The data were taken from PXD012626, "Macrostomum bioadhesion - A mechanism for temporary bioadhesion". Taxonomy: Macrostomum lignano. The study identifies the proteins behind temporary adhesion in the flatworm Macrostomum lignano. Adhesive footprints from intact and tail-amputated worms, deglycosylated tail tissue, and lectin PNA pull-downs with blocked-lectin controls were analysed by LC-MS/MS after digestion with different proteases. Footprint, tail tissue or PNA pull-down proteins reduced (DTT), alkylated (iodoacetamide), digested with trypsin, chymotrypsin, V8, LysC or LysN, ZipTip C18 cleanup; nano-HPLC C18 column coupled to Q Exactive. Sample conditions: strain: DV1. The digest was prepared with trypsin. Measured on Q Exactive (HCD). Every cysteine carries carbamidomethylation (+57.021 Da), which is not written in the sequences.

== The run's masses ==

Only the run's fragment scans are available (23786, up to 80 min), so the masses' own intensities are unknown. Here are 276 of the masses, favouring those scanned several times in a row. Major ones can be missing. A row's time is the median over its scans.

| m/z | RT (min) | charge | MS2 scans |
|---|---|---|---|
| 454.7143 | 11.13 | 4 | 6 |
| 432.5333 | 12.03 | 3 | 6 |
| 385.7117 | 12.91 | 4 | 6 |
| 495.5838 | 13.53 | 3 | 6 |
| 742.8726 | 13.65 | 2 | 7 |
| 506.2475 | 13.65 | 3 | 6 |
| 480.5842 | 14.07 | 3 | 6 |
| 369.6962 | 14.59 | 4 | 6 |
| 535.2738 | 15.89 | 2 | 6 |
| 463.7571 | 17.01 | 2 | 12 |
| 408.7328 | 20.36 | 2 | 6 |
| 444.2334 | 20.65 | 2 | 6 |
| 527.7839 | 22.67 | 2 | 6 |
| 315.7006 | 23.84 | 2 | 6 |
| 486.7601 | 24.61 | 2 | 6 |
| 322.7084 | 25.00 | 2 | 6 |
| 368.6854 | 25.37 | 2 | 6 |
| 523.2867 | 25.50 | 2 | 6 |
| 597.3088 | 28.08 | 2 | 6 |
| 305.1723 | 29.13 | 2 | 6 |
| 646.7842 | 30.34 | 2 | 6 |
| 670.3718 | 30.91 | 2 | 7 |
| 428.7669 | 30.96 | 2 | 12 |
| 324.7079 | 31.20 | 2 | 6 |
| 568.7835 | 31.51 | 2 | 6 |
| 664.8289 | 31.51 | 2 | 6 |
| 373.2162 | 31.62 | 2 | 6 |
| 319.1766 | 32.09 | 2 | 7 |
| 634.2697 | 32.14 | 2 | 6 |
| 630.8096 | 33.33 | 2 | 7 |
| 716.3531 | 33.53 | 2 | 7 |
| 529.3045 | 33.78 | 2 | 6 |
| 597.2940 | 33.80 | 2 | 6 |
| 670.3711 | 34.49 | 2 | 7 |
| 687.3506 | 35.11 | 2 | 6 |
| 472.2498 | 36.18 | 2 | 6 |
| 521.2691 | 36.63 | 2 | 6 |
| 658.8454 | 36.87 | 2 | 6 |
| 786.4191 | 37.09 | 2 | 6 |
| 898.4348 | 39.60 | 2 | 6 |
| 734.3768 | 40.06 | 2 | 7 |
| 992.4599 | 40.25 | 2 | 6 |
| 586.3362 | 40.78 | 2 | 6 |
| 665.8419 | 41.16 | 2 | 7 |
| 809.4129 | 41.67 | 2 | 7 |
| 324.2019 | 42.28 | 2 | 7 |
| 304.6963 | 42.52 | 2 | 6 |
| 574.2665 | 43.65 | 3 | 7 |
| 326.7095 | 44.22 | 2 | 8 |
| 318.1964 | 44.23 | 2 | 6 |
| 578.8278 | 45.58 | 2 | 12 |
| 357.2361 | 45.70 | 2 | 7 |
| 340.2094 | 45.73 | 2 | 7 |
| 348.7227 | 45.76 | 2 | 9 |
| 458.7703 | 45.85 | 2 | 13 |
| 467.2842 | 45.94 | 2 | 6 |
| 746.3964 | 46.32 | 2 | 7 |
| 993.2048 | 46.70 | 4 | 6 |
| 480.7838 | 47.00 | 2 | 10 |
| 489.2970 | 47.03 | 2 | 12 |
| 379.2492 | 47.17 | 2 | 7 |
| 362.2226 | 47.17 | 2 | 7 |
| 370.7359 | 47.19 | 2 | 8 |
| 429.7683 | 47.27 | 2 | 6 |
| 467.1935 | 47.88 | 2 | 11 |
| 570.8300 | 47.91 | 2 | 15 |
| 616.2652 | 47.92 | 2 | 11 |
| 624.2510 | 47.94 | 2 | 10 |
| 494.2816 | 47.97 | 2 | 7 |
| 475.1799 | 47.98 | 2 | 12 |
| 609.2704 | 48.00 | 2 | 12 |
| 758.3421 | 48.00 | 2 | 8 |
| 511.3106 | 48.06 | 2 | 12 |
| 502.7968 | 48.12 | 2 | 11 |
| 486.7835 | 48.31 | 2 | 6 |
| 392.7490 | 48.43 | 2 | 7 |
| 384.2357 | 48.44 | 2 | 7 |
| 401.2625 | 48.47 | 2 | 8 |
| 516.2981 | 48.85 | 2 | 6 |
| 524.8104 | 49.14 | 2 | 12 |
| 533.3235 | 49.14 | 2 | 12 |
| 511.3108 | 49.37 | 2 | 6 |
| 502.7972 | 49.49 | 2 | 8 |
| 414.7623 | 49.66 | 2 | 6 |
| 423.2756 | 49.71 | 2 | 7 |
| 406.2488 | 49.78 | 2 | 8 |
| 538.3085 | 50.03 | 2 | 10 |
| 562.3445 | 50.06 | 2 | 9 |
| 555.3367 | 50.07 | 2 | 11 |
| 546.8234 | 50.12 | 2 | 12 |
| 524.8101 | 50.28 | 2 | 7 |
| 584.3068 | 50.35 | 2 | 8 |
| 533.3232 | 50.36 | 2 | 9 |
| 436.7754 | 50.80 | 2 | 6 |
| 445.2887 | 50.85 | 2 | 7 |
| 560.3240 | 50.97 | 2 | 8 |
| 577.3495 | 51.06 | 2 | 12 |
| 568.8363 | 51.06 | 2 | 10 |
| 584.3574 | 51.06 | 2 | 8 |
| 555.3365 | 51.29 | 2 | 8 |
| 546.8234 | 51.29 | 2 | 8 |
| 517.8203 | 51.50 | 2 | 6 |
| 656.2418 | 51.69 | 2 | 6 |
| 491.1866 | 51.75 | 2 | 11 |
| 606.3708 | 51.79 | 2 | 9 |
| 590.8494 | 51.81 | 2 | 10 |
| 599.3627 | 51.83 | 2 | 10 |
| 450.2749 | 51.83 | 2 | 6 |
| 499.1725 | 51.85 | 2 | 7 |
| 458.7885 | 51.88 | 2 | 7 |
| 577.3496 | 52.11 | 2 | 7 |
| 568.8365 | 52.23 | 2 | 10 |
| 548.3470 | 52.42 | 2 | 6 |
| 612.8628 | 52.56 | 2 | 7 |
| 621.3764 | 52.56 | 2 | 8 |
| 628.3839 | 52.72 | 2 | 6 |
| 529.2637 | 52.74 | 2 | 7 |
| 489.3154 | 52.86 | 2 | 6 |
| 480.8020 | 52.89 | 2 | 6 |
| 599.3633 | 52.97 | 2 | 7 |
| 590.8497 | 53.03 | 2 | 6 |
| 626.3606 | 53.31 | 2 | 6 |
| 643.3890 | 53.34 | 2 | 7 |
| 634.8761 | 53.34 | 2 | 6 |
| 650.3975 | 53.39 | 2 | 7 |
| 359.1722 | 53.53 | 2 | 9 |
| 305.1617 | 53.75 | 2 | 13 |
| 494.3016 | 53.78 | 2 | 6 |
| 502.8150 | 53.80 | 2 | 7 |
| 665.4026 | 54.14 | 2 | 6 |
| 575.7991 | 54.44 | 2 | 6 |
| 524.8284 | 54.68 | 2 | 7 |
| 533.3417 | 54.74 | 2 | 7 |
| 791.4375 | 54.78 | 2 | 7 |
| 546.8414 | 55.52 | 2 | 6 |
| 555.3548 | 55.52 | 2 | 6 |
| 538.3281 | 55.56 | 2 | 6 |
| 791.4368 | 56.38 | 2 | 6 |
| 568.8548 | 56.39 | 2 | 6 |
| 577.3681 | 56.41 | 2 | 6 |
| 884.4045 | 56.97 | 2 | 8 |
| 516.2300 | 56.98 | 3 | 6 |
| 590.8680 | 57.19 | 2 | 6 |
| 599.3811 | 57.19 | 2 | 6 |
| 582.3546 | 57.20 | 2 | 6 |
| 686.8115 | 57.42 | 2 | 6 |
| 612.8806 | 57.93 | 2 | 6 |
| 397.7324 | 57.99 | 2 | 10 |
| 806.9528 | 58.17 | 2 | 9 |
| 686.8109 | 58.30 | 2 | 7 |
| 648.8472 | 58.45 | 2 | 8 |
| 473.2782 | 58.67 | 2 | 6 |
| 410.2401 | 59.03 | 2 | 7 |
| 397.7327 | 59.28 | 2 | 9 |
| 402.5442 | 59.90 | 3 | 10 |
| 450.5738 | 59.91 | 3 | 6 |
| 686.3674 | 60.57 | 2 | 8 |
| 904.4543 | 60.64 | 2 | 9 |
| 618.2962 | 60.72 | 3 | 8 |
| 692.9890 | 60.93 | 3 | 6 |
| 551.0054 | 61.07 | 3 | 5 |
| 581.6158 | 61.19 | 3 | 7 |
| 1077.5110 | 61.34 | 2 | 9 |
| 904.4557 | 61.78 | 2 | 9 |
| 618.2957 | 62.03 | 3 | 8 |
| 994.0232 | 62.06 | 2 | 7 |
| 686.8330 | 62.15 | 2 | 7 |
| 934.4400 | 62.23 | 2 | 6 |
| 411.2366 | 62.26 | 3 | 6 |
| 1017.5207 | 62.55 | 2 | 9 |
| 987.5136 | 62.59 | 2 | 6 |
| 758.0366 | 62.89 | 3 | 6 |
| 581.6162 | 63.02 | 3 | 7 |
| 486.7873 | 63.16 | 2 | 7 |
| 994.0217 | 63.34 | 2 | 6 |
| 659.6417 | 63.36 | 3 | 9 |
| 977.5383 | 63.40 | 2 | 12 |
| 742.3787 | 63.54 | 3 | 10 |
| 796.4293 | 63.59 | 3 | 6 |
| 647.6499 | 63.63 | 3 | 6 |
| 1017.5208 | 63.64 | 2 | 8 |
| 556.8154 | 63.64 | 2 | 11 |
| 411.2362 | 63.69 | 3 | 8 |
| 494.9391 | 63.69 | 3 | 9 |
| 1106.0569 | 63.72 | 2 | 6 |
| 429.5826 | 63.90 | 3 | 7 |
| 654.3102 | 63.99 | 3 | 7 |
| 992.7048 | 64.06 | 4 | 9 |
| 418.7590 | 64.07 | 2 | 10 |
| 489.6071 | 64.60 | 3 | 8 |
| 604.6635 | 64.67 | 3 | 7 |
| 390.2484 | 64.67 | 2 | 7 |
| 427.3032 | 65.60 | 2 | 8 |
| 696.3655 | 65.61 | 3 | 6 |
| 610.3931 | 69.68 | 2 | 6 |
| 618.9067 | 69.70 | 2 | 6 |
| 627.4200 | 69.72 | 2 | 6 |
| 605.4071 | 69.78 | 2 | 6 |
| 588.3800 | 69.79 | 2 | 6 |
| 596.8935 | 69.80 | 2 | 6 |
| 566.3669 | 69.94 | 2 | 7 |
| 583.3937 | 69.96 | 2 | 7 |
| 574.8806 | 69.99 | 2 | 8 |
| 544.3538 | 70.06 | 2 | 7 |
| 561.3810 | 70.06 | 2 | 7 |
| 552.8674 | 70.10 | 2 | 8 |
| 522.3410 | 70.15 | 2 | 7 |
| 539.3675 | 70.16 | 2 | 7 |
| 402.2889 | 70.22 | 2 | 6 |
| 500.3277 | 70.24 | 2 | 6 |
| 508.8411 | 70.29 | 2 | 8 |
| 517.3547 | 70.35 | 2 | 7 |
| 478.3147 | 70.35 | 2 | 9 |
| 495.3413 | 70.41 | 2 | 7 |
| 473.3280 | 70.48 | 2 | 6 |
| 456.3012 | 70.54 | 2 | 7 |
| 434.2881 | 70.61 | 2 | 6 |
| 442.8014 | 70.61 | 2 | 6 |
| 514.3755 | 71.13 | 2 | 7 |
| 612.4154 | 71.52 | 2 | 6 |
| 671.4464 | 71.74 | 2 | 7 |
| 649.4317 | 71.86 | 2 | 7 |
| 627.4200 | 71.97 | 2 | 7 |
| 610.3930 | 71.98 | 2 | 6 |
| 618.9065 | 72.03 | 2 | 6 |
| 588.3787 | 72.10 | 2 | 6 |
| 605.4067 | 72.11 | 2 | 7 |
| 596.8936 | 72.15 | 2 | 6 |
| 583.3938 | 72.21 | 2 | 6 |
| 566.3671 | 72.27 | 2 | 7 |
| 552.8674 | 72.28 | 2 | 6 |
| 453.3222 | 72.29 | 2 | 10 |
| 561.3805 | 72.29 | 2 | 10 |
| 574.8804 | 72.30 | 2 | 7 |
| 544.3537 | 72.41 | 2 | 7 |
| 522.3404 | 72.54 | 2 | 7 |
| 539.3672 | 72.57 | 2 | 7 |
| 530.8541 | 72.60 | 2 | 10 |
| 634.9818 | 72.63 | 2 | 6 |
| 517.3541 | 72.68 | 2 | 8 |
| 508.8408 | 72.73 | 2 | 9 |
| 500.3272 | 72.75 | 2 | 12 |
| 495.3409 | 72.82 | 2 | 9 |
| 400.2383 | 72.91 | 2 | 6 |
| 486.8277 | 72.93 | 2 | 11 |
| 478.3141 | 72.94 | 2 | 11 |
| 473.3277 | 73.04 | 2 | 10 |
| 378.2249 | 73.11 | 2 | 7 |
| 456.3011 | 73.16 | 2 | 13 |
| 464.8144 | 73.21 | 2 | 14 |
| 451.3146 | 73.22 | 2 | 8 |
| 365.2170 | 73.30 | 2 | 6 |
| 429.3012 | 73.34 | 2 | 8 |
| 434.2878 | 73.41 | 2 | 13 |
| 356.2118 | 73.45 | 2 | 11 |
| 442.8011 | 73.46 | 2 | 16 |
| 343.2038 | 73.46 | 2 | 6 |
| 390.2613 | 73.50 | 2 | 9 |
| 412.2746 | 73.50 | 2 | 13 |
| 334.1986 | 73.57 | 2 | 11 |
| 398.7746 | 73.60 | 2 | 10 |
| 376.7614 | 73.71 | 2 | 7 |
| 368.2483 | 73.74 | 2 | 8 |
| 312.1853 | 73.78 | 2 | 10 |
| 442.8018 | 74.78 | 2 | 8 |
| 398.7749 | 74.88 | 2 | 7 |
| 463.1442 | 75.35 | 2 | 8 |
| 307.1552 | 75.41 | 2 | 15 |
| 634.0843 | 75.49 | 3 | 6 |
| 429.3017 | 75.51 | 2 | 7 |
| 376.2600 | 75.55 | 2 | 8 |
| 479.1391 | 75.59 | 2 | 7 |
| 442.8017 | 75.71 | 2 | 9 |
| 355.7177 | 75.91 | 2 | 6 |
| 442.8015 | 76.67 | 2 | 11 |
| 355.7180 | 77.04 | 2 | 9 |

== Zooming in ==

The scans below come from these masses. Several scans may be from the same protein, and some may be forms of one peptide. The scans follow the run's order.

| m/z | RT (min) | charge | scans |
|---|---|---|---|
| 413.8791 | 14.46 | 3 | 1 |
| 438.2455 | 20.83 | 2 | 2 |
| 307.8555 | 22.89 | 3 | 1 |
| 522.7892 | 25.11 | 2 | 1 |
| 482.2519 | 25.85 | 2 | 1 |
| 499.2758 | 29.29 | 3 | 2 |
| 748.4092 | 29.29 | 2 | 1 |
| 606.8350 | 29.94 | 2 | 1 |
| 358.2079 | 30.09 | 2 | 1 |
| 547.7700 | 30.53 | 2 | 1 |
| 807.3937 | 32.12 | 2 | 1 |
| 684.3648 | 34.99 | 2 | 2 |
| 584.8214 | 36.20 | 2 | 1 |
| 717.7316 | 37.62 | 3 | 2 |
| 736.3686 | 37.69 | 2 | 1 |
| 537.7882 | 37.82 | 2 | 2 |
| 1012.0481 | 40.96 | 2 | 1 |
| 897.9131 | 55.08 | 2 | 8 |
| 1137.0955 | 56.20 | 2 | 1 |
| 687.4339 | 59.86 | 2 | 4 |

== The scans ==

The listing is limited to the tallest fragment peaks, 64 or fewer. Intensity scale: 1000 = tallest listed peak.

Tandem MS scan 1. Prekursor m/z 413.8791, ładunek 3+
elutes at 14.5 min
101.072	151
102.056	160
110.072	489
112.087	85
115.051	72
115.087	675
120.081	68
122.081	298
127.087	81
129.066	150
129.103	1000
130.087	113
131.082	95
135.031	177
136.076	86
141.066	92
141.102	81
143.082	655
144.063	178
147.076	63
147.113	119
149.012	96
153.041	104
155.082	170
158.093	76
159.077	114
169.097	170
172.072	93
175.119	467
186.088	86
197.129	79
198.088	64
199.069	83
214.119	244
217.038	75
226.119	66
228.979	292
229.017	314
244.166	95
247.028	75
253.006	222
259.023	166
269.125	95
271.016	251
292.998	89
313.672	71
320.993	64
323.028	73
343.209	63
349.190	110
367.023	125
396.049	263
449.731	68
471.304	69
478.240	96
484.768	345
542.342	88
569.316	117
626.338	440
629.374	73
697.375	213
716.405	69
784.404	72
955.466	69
Best match: AAAAGGGSAGGSHLR
Est. probability: 0.99
From: Chromodomain-helicase-DNA-binding protein 4 (BOX15_Mlig027451g1, A0A267GNS5)
Ion assignments:
110.072 → imm. H
112.087 → imm. R-17
115.087 → a(2)
143.082 → b(2)
158.093 → y(1)-17
172.072 → internal GGG
175.119 → y(1)
186.088 → internal AGG
214.119 → b(3)
313.672 → y(6)(2+)
349.190 → y(7)(2+)
449.731 → y(10)(2+)
478.240 → y(11)(2+)
569.316 → y(5)
626.338 → y(6)
697.375 → y(7)
784.404 → y(8)
955.466 → y(11)

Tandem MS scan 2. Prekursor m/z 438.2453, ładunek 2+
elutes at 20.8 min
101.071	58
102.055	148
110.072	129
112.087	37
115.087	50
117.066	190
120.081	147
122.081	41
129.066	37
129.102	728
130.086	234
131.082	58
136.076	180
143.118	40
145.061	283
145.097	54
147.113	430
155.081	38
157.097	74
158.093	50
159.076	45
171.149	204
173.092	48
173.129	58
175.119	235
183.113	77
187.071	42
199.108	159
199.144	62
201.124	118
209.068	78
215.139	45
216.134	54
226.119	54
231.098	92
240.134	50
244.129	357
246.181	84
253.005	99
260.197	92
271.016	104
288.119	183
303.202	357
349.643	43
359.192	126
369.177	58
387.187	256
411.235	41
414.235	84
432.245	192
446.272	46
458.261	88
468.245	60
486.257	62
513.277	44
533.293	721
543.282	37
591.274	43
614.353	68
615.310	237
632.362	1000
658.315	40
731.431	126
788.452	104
Best match: SGVVTEGVK
Est. probability: 0.99
From: Electron transfer flavoprotein subunit beta (BOX15_Mlig000536g2, A0A267F3C7)
Ion assignments:
102.055 → imm. E
117.066 → a(2)
129.102 → y(1)-18
130.086 → y(1)-17
145.061 → b(2)
147.113 → y(1)
157.097 → internal GV
159.076 → internal EG-28
171.149 → internal VV-28
173.129 → internal VT-28
183.113 → internal VT-18
187.071 → internal EG
199.144 → internal VV
201.124 → internal VT
216.134 → a(3)
226.119 → b(3)-18
231.098 → internal TE
244.129 → b(3)
246.181 → y(2)
288.119 → internal TEG
303.202 → y(3)
387.187 → internal VTEG
414.235 → y(4)-18
432.245 → y(4)
533.293 → y(5)
614.353 → y(6)-18
632.362 → y(6)
731.431 → y(7)
788.452 → y(8)

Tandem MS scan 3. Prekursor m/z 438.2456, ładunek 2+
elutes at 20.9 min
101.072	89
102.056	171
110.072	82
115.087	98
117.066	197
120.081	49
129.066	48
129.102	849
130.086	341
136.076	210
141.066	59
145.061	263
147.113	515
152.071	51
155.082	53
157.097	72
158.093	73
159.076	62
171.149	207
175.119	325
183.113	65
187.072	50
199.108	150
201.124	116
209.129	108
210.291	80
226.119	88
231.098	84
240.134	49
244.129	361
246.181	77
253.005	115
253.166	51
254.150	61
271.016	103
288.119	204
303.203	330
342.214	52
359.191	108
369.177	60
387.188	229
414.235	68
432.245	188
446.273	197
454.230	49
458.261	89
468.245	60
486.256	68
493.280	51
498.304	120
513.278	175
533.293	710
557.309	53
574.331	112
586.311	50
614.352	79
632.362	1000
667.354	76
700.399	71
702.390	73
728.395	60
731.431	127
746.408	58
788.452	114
The same precursor as scan 2 and at about the same time. The peaks in common include that scan's y(1), y(2), y(3), y(4), y(5), y(6), y(7) and y(8).
Best match: SGVVTEGVK
Est. probability: 0.99
From: Electron transfer flavoprotein subunit beta (BOX15_Mlig000536g2, A0A267F3C7)
Ion assignments:
102.056 → imm. E
117.066 → a(2)
129.102 → y(1)-18
130.086 → y(1)-17
145.061 → b(2)
147.113 → y(1)
157.097 → internal GV
159.076 → internal EG-28
183.113 → internal VT-18
187.072 → internal EG
201.124 → internal VT
226.119 → b(3)-18
231.098 → internal TE
244.129 → b(3)
246.181 → y(2)
288.119 → internal TEG
303.203 → y(3)
387.188 → internal VTEG
414.235 → y(4)-18
432.245 → y(4)
533.293 → y(5)
614.352 → y(6)-18
632.362 → y(6)
731.431 → y(7)
788.452 → y(8)

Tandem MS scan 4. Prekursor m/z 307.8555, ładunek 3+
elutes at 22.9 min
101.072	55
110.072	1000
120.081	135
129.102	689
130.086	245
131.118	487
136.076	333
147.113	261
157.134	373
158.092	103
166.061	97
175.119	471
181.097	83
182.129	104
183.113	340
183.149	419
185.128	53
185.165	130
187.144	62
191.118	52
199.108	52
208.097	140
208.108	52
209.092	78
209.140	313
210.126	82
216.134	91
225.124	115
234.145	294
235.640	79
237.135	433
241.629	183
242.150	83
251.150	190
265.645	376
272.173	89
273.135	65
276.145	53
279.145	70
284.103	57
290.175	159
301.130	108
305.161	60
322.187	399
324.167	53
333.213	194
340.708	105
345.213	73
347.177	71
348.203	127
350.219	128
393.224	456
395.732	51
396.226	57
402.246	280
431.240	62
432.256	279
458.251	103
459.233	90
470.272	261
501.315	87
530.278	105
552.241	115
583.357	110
Best match: LQPIHVSK
Est. probability: 0.99
From: Electron transfer flavoprotein subunit beta (BOX15_Mlig000536g2, A0A267F3C7)
Ion assignments:
101.072 → imm. Q
110.072 → imm. H
129.102 → y(1)-18
130.086 → y(1)-17
147.113 → y(1)
216.134 → y(2)-18
225.124 → b(2)-17
234.145 → y(2)
235.640 → y(4)(2+)
242.150 → b(2)
324.167 → internal HVS
333.213 → y(3)
340.708 → y(6)(2+)
348.203 → internal PIH
350.219 → internal IHV
395.732 → y(7)-18(2+)
396.226 → y(7)-17(2+)
470.272 → y(4)
583.357 → y(5)

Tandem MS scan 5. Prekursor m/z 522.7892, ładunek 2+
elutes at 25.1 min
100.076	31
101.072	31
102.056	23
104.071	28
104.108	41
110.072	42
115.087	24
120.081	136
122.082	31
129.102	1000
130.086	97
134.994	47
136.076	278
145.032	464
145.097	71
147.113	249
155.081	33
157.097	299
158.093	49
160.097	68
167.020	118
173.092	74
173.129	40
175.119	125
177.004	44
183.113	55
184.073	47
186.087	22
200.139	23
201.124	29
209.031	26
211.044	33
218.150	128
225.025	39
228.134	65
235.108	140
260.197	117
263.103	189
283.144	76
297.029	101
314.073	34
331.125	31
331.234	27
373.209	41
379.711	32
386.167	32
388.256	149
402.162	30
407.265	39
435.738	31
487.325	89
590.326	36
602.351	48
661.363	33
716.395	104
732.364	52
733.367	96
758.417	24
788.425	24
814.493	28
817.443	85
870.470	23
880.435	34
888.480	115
Best match: GVATNDVGIAK
Est. probability: 0.99
From: Electron transfer flavoprotein-ubiquinone oxidoreductase (A0A1I8IYY6)
Ion assignments:
129.102 → a(2)
130.086 → y(1)-17
145.097 → internal AT-28
147.113 → y(1)
155.081 → internal AT-18
157.097 → b(2)
173.092 → internal AT
200.139 → a(3)
201.124 → y(2)-17
218.150 → y(2)
228.134 → b(3)
331.125 → internal TND
331.234 → y(3)
386.167 → internal NDVG
388.256 → y(4)
402.162 → internal ATND
435.738 → y(9)-18(2+)
487.325 → y(5)
602.351 → y(6)
716.395 → y(7)
817.443 → y(8)
870.470 → y(9)-18
888.480 → y(9)

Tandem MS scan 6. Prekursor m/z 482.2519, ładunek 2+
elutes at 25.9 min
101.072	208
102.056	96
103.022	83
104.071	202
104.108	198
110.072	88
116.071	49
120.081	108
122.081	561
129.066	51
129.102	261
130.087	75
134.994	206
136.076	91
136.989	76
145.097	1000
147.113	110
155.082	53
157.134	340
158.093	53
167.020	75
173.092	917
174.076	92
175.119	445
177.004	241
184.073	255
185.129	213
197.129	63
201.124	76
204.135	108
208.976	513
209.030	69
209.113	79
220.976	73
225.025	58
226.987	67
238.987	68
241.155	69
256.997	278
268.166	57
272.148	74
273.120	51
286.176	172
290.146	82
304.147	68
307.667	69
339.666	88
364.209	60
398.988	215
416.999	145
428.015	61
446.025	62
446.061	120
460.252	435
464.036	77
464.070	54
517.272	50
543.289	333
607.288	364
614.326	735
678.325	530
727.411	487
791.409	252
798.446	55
Best match: TALAM[Oxidation]GIDR
Est. probability: 0.99
From: Electron transfer flavoprotein subunit beta (BOX15_Mlig000536g2, A0A267F3C7)
Ion assignments:
145.097 → a(2)
155.082 → b(2)-18
158.093 → y(1)-17
173.092 → b(2)
175.119 → y(1)
268.166 → b(3)-18
272.148 → y(5)-64(2+)
273.120 → y(2)-17
286.176 → b(3)
290.146 → y(2)
304.147 → y(5)(2+)
307.667 → y(6)-64(2+)
339.666 → y(6)(2+)
460.252 → y(4)
543.289 → y(5)-64
607.288 → y(5)
614.326 → y(6)-64
678.325 → y(6)
727.411 → y(7)-64
791.409 → y(7)
798.446 → y(8)-64

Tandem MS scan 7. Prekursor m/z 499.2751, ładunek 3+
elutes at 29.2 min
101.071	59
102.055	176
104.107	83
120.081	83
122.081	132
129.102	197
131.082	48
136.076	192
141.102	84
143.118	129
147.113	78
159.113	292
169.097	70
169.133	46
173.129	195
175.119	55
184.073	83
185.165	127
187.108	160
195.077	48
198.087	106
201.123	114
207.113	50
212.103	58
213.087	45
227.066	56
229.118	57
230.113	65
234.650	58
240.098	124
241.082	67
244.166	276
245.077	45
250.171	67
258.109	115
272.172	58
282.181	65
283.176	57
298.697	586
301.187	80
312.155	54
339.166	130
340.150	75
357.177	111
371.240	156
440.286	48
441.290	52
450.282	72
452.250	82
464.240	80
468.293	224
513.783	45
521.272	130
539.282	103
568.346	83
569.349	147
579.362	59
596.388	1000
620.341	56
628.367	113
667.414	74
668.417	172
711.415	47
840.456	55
Best match: QEVISVEDPPVRK
Est. probability: 0.99
From: Electron transfer flavoprotein subunit beta (BOX15_Mlig000536g2, A0A267F3C7)
Ion assignments:
101.071 → a(1)
102.055 → imm. E
129.102 → y(1)-18
147.113 → y(1)
230.113 → a(2)
240.098 → b(2)-18
241.082 → b(2)-17
250.171 → y(4)(2+)
258.109 → b(2)
298.697 → y(5)(2+)
339.166 → b(3)-18
340.150 → b(3)-17
357.177 → b(3)
450.282 → internal PPVR
452.250 → b(4)-18
513.783 → y(9)(2+)
539.282 → b(5)-18
579.362 → y(5)-17
596.388 → y(5)
711.415 → y(6)
840.456 → y(7)

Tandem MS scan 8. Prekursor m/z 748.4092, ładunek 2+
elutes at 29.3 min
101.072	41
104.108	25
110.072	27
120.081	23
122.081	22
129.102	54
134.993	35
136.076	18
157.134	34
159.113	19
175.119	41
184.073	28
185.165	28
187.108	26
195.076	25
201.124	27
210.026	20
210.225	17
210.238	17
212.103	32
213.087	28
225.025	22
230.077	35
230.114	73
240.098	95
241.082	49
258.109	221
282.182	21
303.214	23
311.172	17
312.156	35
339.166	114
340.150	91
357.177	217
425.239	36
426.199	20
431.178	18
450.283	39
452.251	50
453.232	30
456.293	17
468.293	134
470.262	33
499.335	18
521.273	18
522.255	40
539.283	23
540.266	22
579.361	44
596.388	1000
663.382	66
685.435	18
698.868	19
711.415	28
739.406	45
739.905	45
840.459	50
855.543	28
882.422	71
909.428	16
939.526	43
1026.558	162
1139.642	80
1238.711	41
Same neutral mass as scan 7, in a different charge state and at about the same time. Shared peaks include that scan's b(2), b(3), y(5), y(6) and y(7).
Best match: QEVISVEDPPVRK
Est. probability: 0.99
From: Electron transfer flavoprotein subunit beta (BOX15_Mlig000536g2, A0A267F3C7)
Ion assignments:
101.072 → a(1)
129.102 → y(1)-18
159.113 → internal SV-28
187.108 → internal SV
201.124 → internal IS
213.087 → internal DP
230.114 → a(2)
240.098 → b(2)-18
241.082 → b(2)-17
258.109 → b(2)
303.214 → y(2)
339.166 → b(3)-18
340.150 → b(3)-17
357.177 → b(3)
431.178 → internal SVED
450.283 → internal PPVR
452.251 → b(4)-18
453.232 → b(4)-17
470.262 → b(4)
499.335 → y(4)
539.283 → b(5)-18
540.266 → b(5)-17
579.361 → y(5)-17
596.388 → y(5)
711.415 → y(6)
739.406 → precursor-18(2+)
739.905 → precursor-18(2+)+i
840.459 → y(7)
882.422 → b(8)-18
939.526 → y(8)
1026.558 → y(9)
1139.642 → y(10)
1238.711 → y(11)

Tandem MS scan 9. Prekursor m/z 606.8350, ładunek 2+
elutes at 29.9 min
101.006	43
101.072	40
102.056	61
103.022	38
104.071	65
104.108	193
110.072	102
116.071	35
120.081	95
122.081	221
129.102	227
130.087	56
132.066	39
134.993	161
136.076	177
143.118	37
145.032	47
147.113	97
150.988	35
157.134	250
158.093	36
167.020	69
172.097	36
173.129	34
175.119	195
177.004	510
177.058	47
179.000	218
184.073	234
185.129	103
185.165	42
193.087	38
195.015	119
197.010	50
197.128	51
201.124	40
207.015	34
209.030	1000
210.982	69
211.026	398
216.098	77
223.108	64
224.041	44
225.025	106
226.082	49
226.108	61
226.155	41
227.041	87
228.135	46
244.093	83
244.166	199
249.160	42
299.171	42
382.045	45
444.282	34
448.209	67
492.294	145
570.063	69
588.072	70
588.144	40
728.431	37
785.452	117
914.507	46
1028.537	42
Best match: ALNEGGVQSLPK
Est. probability: 0.90
From: Electron transfer flavoprotein-ubiquinone oxidoreductase (A0A1I8IYY6)
Ion assignments:
101.072 → imm. Q
102.056 → imm. E
129.102 → y(1)-18
130.087 → y(1)-17
147.113 → y(1)
157.134 → a(2)
185.129 → b(2)
226.155 → y(2)-18
244.166 → y(2)
299.171 → b(3)
444.282 → y(4)
728.431 → y(7)
785.452 → y(8)
1028.537 → y(10)

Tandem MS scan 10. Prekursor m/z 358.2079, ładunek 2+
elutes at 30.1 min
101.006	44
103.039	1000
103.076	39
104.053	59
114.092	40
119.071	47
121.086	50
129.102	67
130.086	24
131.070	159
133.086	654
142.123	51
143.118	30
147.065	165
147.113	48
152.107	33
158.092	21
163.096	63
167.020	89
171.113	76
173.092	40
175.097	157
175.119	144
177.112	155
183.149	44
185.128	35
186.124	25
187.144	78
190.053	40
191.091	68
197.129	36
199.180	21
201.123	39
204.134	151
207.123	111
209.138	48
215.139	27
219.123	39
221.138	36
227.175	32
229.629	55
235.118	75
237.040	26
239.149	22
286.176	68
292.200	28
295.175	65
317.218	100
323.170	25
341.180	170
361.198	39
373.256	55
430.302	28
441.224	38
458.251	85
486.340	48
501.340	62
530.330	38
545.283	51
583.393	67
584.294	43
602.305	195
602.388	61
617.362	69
Best match: none found
Some peaks fit a peptide that may have been co-isolated: LTALIGK/2 at m/z 358.24, with y(1) 147.113, y(2) 204.134, b(2) 215.139, b(3) 286.176, y(3) 317.218, y(4) 430.302, y(5) 501.340, y(6) 602.388

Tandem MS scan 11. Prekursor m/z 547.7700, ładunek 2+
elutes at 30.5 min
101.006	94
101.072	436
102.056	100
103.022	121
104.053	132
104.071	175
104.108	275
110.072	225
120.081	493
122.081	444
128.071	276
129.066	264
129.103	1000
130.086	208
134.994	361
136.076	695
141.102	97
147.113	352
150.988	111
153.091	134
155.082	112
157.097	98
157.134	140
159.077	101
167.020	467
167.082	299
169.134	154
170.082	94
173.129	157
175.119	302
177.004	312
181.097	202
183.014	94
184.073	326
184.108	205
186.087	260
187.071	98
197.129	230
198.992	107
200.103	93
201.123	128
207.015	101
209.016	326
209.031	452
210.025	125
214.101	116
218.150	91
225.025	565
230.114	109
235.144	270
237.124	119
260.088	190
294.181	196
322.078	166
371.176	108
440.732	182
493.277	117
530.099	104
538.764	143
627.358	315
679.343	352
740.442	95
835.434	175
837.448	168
Best match: QMGVGEAQFK
Est. probability: 0.99
From: palmitoyl-protein hydrolase (A0A1I8H838)
Ion assignments:
101.072 → a(1)
102.056 → imm. E
104.053 → imm. M
120.081 → imm. F
129.103 → y(1)-18
130.086 → y(1)-17
147.113 → y(1)
294.181 → y(2)
493.277 → y(4)
538.764 → precursor-18(2+)
679.343 → y(6)
835.434 → y(8)

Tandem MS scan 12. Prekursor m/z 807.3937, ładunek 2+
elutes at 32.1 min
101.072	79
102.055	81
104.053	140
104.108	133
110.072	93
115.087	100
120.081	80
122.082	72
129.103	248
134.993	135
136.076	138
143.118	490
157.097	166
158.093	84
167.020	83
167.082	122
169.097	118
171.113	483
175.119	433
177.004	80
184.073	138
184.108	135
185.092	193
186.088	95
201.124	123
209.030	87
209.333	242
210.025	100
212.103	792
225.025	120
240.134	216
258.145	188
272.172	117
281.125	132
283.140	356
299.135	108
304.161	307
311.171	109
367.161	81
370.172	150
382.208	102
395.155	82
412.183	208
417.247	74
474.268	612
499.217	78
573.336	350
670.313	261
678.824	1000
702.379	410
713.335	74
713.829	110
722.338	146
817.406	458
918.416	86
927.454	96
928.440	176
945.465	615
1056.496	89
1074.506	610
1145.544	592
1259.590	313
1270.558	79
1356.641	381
Best match: GLSPNAEQDEVGIER
Est. probability: 0.99
From: palmitoyl-protein hydrolase (A0A1I8H838)
Ion assignments:
101.072 → imm. Q
102.055 → imm. E
129.103 → internal VG-28
143.118 → a(2)
157.097 → internal VG
158.093 → y(1)-17
167.082 → internal SP-18
171.113 → b(2)
175.119 → y(1)
184.108 → internal PN-28
185.092 → internal SP
186.088 → internal NA
201.124 → internal LS
212.103 → internal PN
240.134 → b(3)-18
258.145 → b(3)
281.125 → internal SPN-18
283.140 → internal PNA
299.135 → internal SPN
304.161 → y(2)
370.172 → internal SPNA
412.183 → internal PNAE
417.247 → y(3)
474.268 → y(4)
573.336 → y(5)
670.313 → y(12)-17(2+)
678.824 → y(12)(2+)
702.379 → y(6)
713.335 → y(13)-18(2+)
713.829 → y(13)-17(2+)
722.338 → y(13)(2+)
817.406 → y(7)
927.454 → y(8)-18
928.440 → y(8)-17
945.465 → y(8)
1056.496 → y(9)-18
1074.506 → y(9)
1145.544 → y(10)
1259.590 → y(11)
1356.641 → y(12)

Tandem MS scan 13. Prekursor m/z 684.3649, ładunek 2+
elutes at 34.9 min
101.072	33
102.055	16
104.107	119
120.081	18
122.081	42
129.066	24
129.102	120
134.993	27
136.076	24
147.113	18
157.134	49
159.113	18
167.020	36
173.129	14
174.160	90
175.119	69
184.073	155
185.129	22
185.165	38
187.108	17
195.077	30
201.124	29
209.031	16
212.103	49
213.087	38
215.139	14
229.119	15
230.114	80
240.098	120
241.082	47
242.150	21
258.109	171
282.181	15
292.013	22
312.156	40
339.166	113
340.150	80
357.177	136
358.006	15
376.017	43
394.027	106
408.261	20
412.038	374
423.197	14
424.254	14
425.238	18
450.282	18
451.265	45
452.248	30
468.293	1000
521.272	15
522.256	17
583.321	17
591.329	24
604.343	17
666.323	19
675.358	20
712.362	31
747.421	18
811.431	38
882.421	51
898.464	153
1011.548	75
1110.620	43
Compared with scan 7, this peptide measures about 128.09 Da lighter. Recurring here: scan 7's b(2) and b(3). Moved by the same mass: scan 7's y(5) to 468.293 (y(4) here), y(6) to 583.321 (y(5) here), y(7) to 712.362 (y(6) here).
Best match: QEVISVEDPPVR
Est. probability: 0.99
From: Electron transfer flavoprotein subunit beta (BOX15_Mlig000536g2, A0A267F3C7)
Ion assignments:
101.072 → a(1)
102.055 → imm. E
159.113 → internal SV-28
173.129 → internal IS-28
175.119 → y(1)
187.108 → internal SV
201.124 → internal IS
213.087 → internal DP
229.119 → internal EV
230.114 → a(2)
240.098 → b(2)-18
241.082 → b(2)-17
258.109 → b(2)
339.166 → b(3)-18
340.150 → b(3)-17
357.177 → b(3)
450.282 → y(4)-18
451.265 → y(4)-17
452.248 → b(4)-18
468.293 → y(4)
583.321 → y(5)
675.358 → precursor-18(2+)
712.362 → y(6)
811.431 → y(7)
882.421 → b(8)-18
898.464 → y(8)
1011.548 → y(9)
1110.620 → y(10)

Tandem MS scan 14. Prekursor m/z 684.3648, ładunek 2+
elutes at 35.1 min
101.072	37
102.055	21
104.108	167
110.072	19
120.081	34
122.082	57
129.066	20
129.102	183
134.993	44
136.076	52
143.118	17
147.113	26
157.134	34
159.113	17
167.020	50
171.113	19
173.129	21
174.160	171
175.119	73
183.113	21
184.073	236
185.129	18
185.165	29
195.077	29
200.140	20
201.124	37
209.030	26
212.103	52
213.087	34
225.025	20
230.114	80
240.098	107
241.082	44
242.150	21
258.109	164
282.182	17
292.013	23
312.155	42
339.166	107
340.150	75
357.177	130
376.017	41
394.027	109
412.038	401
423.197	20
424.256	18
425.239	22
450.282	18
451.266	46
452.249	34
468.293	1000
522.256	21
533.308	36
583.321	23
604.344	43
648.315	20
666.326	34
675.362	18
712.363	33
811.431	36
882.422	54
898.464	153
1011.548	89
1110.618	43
Same precursor as scan 13 and at about the same time. The peaks in common include scan 13's y(1), y(4), y(5), y(6), y(7), y(8), y(9) and y(10).
Best match: QEVISVEDPPVR
Est. probability: 0.99
From: Electron transfer flavoprotein subunit beta (BOX15_Mlig000536g2, A0A267F3C7)
Ion assignments:
101.072 → a(1)
102.055 → imm. E
173.129 → internal IS-28
175.119 → y(1)
183.113 → internal IS-18
201.124 → internal IS
213.087 → internal DP
230.114 → a(2)
240.098 → b(2)-18
241.082 → b(2)-17
258.109 → b(2)
339.166 → b(3)-18
340.150 → b(3)-17
357.177 → b(3)
450.282 → y(4)-18
451.266 → y(4)-17
452.249 → b(4)-18
468.293 → y(4)
583.321 → y(5)
675.362 → precursor-18(2+)
712.363 → y(6)
811.431 → y(7)
882.422 → b(8)-18
898.464 → y(8)
1011.548 → y(9)
1110.618 → y(10)

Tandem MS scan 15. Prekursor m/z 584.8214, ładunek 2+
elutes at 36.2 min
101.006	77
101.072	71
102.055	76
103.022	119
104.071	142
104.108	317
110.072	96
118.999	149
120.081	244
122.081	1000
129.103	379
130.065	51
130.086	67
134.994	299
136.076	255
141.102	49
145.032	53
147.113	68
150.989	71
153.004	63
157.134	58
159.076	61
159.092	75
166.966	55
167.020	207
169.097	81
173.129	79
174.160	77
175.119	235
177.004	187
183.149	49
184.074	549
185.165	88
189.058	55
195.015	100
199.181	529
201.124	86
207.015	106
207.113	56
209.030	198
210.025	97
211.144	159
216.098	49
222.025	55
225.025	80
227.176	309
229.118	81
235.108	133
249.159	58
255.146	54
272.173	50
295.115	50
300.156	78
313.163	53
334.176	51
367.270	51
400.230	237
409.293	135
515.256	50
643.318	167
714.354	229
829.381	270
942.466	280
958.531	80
Best match: LLLDAGADAGPR
Est. probability: 0.99
From: Uncharacterized protein (BOX15_Mlig002079g1, A0A267GPX7)
Ion assignments:
175.119 → y(1)
199.181 → a(2)
227.176 → b(2)
255.146 → y(2)-17
272.173 → y(2)
300.156 → internal LDA
400.230 → y(4)
515.256 → y(5)
643.318 → y(7)
714.354 → y(8)
829.381 → y(9)
942.466 → y(10)

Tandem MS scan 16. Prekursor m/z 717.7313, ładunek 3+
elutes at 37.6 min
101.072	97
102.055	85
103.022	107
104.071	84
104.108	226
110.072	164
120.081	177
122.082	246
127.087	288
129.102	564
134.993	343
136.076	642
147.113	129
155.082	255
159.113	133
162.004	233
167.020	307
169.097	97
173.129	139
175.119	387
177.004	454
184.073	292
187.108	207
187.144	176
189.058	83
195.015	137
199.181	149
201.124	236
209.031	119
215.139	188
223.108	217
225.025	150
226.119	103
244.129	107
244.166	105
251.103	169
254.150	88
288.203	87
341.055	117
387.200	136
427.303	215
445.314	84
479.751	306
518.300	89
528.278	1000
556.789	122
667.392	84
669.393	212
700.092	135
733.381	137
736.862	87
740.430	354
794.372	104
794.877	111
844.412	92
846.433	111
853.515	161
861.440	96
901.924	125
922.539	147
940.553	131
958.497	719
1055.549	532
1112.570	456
Best match: KLAGEAVAISVGPPQSQETLR
Est. probability: 0.99
From: Electron transfer flavoprotein subunit beta (BOX15_Mlig000536g2, A0A267F3C7)
Ion assignments:
101.072 → imm. Q
102.055 → imm. E
175.119 → y(1)
226.119 → internal SVG-18
244.129 → internal SVG
254.150 → internal VGP
288.203 → y(2)
479.751 → y(8)(2+)
528.278 → y(9)(2+)
556.789 → y(10)(2+)
669.393 → b(7)
733.381 → y(6)
740.430 → b(8)
844.412 → y(7)-17
853.515 → b(9)
861.440 → y(7)
922.539 → b(10)-18
940.553 → b(10)
958.497 → y(8)
1055.549 → y(9)
1112.570 → y(10)

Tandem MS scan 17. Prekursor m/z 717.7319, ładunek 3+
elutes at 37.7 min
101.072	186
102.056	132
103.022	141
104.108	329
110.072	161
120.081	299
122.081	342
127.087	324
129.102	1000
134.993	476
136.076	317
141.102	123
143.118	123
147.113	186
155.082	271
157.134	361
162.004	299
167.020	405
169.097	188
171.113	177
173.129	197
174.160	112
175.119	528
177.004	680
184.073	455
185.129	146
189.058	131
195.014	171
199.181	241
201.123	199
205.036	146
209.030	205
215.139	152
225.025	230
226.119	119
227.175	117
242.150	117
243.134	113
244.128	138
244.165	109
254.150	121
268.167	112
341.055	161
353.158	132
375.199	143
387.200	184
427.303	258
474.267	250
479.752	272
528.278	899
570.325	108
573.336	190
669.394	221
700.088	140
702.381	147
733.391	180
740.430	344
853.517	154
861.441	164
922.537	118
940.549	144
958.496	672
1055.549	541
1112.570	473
The same precursor as scan 16 and at about the same time. The peaks in common include that scan's y(1), y(6), y(7), y(8), y(8)(2+), y(9), y(9)(2+) and y(10).
Best match: KLAGEAVAISVGPPQSQETLR
Est. probability: 0.99
From: Electron transfer flavoprotein subunit beta (BOX15_Mlig000536g2, A0A267F3C7)
Ion assignments:
101.072 → imm. Q
102.056 → imm. E
175.119 → y(1)
226.119 → internal SVG-18
242.150 → internal LAG
244.128 → internal SVG
254.150 → internal VGP
479.752 → y(8)(2+)
528.278 → y(9)(2+)
570.325 → b(6)
669.394 → b(7)
733.391 → y(6)
740.430 → b(8)
853.517 → b(9)
861.441 → y(7)
922.537 → b(10)-18
940.549 → b(10)
958.496 → y(8)
1055.549 → y(9)
1112.570 → y(10)

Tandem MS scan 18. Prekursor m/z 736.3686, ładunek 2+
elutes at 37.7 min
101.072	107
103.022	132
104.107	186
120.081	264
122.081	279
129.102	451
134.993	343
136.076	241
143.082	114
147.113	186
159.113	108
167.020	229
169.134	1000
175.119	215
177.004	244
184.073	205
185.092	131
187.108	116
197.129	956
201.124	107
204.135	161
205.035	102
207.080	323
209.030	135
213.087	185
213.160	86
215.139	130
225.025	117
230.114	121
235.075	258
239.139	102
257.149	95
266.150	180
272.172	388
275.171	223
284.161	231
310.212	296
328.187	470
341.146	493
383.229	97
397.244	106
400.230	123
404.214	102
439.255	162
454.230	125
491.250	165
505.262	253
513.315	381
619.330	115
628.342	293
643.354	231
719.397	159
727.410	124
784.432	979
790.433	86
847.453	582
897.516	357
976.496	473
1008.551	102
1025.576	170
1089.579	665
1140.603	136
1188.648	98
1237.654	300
Best match: M[Oxidation]SPDQLGVDLQPR
Est. probability: 0.99
From: Electron transfer flavoprotein subunit beta (BOX15_Mlig000536g2, A0A267F3C7)
Ion assignments:
101.072 → imm. Q
175.119 → y(1)
207.080 → a(2)
235.075 → b(2)
272.172 → y(2)
328.187 → internal VDL
341.146 → internal PDQ
400.230 → y(3)
454.230 → internal PDQL
513.315 → y(4)
619.330 → y(11)(2+)
628.342 → y(5)
727.410 → y(6)
784.432 → y(7)
897.516 → y(8)
1008.551 → y(9)-17
1025.576 → y(9)
1140.603 → y(10)
1237.654 → y(11)
Likely interfering peptide: VSPVLEGATITEAGK/2 at m/z 736.40, with y(1) 147.113, b(2) 187.108, y(2) 204.135, y(3) 275.171, b(3) 284.161, b(4) 383.229, y(4) 404.214, y(5) 505.262, y(7) 719.397, y(8) 790.433, y(9) 847.453, y(10) 976.496, y(11) 1089.579, y(12) 1188.648

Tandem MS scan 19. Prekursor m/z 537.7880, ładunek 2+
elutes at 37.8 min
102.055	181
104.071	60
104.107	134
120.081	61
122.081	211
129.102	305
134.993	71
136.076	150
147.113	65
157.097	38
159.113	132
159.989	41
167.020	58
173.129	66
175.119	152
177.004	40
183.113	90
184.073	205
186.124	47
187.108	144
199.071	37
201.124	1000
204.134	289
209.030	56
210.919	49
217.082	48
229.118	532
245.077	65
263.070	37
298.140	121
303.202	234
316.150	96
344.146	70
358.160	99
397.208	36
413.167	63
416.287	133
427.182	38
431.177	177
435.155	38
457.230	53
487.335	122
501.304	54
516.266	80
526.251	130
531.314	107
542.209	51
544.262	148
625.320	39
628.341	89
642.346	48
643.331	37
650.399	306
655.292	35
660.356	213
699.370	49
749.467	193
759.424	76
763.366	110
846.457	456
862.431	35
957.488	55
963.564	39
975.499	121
Best match: VESVEDLVGK
Est. probability: 0.99
From: Electron transfer flavoprotein subunit beta (BOX15_Mlig000536g2, A0A267F3C7)
Ion assignments:
102.055 → imm. E
129.102 → y(1)-18
147.113 → y(1)
157.097 → internal VG
186.124 → y(2)-18
187.108 → y(2)-17
199.071 → internal ES-18
201.124 → a(2)
204.134 → y(2)
217.082 → internal ES
229.118 → b(2)
245.077 → internal ED
298.140 → b(3)-18
303.202 → y(3)
316.150 → b(3)
344.146 → internal VED
358.160 → internal EDL
397.208 → b(4)-18
416.287 → y(4)
431.177 → internal SVED
457.230 → internal VEDL
516.266 → a(5)
526.251 → b(5)-18
531.314 → y(5)
544.262 → b(5)
642.346 → y(6)-18
643.331 → y(6)-17
660.356 → y(6)
759.424 → y(7)
846.457 → y(8)
957.488 → y(9)-18
975.499 → y(9)

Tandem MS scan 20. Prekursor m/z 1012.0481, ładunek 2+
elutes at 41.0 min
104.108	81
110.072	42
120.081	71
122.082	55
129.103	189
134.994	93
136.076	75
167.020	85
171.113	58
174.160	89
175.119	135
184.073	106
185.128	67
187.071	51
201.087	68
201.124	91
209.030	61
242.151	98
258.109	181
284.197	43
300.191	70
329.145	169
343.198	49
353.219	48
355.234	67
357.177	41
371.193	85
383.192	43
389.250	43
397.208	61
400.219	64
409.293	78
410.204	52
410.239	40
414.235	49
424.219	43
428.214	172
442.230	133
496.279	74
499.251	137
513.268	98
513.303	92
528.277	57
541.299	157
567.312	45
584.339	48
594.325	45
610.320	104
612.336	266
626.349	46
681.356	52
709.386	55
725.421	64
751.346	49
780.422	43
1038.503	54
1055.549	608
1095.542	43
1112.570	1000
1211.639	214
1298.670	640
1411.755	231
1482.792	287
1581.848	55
Relative to scan 16, this peptide measures about 128.09 Da lighter. Recurring here: that scan's y(1), y(9) and y(10). Moved by the same mass: scan 16's b(7) to 541.299 (b(6) here), b(8) to 612.336 (b(7) here), b(9) to 725.421 (b(8) here).
Best match: LAGEAVAISVGPPQSQETLR
Est. probability: 0.99
From: Electron transfer flavoprotein subunit beta (BOX15_Mlig000536g2, A0A267F3C7)
Ion assignments:
171.113 → internal AV
175.119 → y(1)
185.128 → b(2)
187.071 → internal GE
201.087 → internal EA
201.124 → internal IS
242.151 → b(3)
258.109 → internal QE
284.197 → internal VAI
300.191 → internal ISV
329.145 → internal AGEA
343.198 → a(4)
355.234 → internal AVAI
357.177 → internal GEAV
371.193 → b(4)
389.250 → y(3)
410.204 → internal PPQS
414.235 → a(5)
424.219 → b(5)-18
442.230 → b(5)
513.303 → a(6)
541.299 → b(6)
584.339 → a(7)
594.325 → b(7)-18
612.336 → b(7)
725.421 → b(8)
1055.549 → y(9)
1095.542 → y(10)-17
1112.570 → y(10)
1211.639 → y(11)
1298.670 → y(12)
1411.755 → y(13)
1482.792 → y(14)
1581.848 → y(15)

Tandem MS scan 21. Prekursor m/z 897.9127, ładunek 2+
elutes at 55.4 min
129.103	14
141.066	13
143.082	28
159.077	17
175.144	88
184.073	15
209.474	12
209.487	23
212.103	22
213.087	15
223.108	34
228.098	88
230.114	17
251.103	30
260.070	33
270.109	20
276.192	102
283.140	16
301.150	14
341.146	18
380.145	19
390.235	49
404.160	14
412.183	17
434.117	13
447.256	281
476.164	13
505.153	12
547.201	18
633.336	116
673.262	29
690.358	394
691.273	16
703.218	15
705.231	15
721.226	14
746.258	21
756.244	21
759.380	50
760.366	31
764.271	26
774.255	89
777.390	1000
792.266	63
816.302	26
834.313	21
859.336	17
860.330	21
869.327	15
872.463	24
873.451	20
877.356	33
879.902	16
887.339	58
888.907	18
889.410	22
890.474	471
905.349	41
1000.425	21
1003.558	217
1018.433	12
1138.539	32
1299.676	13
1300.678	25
Best match: unassigned

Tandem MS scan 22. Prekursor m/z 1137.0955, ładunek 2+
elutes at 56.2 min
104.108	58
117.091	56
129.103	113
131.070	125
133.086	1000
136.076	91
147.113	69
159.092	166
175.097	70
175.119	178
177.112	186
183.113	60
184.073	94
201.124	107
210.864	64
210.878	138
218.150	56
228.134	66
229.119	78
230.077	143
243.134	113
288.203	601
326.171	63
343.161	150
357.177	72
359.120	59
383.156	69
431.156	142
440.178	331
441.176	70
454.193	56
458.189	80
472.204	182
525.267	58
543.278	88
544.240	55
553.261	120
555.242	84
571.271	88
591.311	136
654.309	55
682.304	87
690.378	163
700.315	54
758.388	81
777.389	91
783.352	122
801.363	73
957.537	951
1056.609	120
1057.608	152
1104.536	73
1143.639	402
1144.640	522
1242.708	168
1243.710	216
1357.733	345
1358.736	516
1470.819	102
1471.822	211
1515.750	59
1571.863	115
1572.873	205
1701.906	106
Best match: EVDGGLETIDVSVPAVVTSDLR with an M+2 precursor
Est. probability: 0.99
From: Electron transfer flavoprotein subunit beta (BOX15_Mlig000536g2, A0A267F3C7)
Ion assignments:
175.119 → y(1)
201.124 → a(2)
228.134 → internal GGL
229.119 → b(2)
230.077 → internal DGG
243.134 → internal LE
288.203 → y(2)
343.161 → internal DGGL
357.177 → internal GGLE
383.156 → b(4)-18
440.178 → b(5)-18
458.189 → b(5)
543.278 → a(6)
553.261 → b(6)-18
571.271 → b(6)
591.311 → y(5)
682.304 → b(7)-18
690.378 → y(6)
700.315 → b(7)
783.352 → b(8)-18
801.363 → b(8)
957.537 → y(9)
1056.609 → y(10)
1057.608 → y(10)+i
1143.639 → y(11)
1144.640 → y(11)+i
1242.708 → y(12)
1243.710 → y(12)+i
1357.733 → y(13)
1358.736 → y(13)+i
1470.819 → y(14)
1471.822 → y(14)+i
1571.863 → y(15)
1572.873 → y(15)+i

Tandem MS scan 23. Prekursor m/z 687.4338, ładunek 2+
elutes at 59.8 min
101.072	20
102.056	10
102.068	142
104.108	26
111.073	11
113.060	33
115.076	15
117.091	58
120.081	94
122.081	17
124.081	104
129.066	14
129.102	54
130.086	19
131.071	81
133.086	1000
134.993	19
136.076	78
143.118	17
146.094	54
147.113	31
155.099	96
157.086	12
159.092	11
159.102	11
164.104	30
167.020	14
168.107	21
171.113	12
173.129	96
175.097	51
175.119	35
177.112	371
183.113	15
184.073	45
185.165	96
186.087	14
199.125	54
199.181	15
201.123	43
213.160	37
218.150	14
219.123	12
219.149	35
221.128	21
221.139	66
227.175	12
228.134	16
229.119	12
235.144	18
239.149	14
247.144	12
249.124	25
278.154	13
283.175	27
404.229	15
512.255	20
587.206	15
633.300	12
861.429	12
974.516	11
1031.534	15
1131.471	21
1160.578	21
Best match: no peptide assigned

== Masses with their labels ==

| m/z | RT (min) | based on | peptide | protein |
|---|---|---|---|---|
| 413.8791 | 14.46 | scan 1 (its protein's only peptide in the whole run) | AAAAGGGSAGGSHLR | Chromodomain-helicase-DNA-binding protein 4 (A0A267GNS5) (rests on one peptide) |
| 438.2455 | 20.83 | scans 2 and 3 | SGVVTEGVK | Electron transfer flavoprotein subunit beta (A0A267F3C7) |
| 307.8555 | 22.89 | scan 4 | LQPIHVSK | Electron transfer flavoprotein subunit beta (A0A267F3C7) |
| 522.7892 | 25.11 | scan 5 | GVATNDVGIAK | Electron transfer flavoprotein-ubiquinone oxidoreductase (A0A1I8IYY6) |
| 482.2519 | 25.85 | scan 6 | TALAM[Oxidation]GIDR | Electron transfer flavoprotein subunit beta (A0A267F3C7) |
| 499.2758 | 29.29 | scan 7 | QEVISVEDPPVRK | Electron transfer flavoprotein subunit beta (A0A267F3C7) |
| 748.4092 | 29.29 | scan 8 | QEVISVEDPPVRK | Electron transfer flavoprotein subunit beta (A0A267F3C7) |
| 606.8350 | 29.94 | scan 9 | ALNEGGVQSLPK | Electron transfer flavoprotein-ubiquinone oxidoreductase (A0A1I8IYY6) |
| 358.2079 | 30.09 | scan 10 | unknown | - |
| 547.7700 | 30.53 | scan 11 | QMGVGEAQFK | palmitoyl-protein hydrolase (A0A1I8H838) |
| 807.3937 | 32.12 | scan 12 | GLSPNAEQDEVGIER | palmitoyl-protein hydrolase (A0A1I8H838) |
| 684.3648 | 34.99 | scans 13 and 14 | QEVISVEDPPVR | Electron transfer flavoprotein subunit beta (A0A267F3C7) |
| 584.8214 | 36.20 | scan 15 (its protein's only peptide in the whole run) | LLLDAGADAGPR | Uncharacterized protein (A0A267GPX7) (rests on one peptide) |
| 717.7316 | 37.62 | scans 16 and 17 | KLAGEAVAISVGPPQSQETLR | Electron transfer flavoprotein subunit beta (A0A267F3C7) |
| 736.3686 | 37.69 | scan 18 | M[Oxidation]SPDQLGVDLQPR | Electron transfer flavoprotein subunit beta (A0A267F3C7) |
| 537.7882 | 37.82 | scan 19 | VESVEDLVGK | Electron transfer flavoprotein subunit beta (A0A267F3C7) |
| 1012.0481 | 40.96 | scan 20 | LAGEAVAISVGPPQSQETLR | Electron transfer flavoprotein subunit beta (A0A267F3C7) |
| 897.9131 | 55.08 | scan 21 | unknown | - |
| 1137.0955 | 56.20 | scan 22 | EVDGGLETIDVSVPAVVTSDLR with an M+2 precursor | Electron transfer flavoprotein subunit beta (A0A267F3C7) |
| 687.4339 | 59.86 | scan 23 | likely an ethoxylated polymer, one of a series with steps of C2H4O | - |

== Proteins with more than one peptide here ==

- Scans 2, 3, 4, 6, 7, 8, 13, 14, 16, 17, 18, 19, 20 and 22: 10 peptides of Electron transfer flavoprotein subunit beta (BOX15_Mlig000536g2, A0A267F3C7). These scans cover residues 40-48, 69-98, 112-119, 180-201, 224-249 and 254-263 of its 271 residues.
- Scans 5 and 9: 2 peptides of Electron transfer flavoprotein-ubiquinone oxidoreductase (A0A1I8IYY6). These scans cover residues 215-225 and 367-378 of its 693 residues.
- Scans 11 and 12: 2 peptides of palmitoyl-protein hydrolase (A0A1I8H838). These scans cover residues 629-643 and 743-752 of its 780 residues.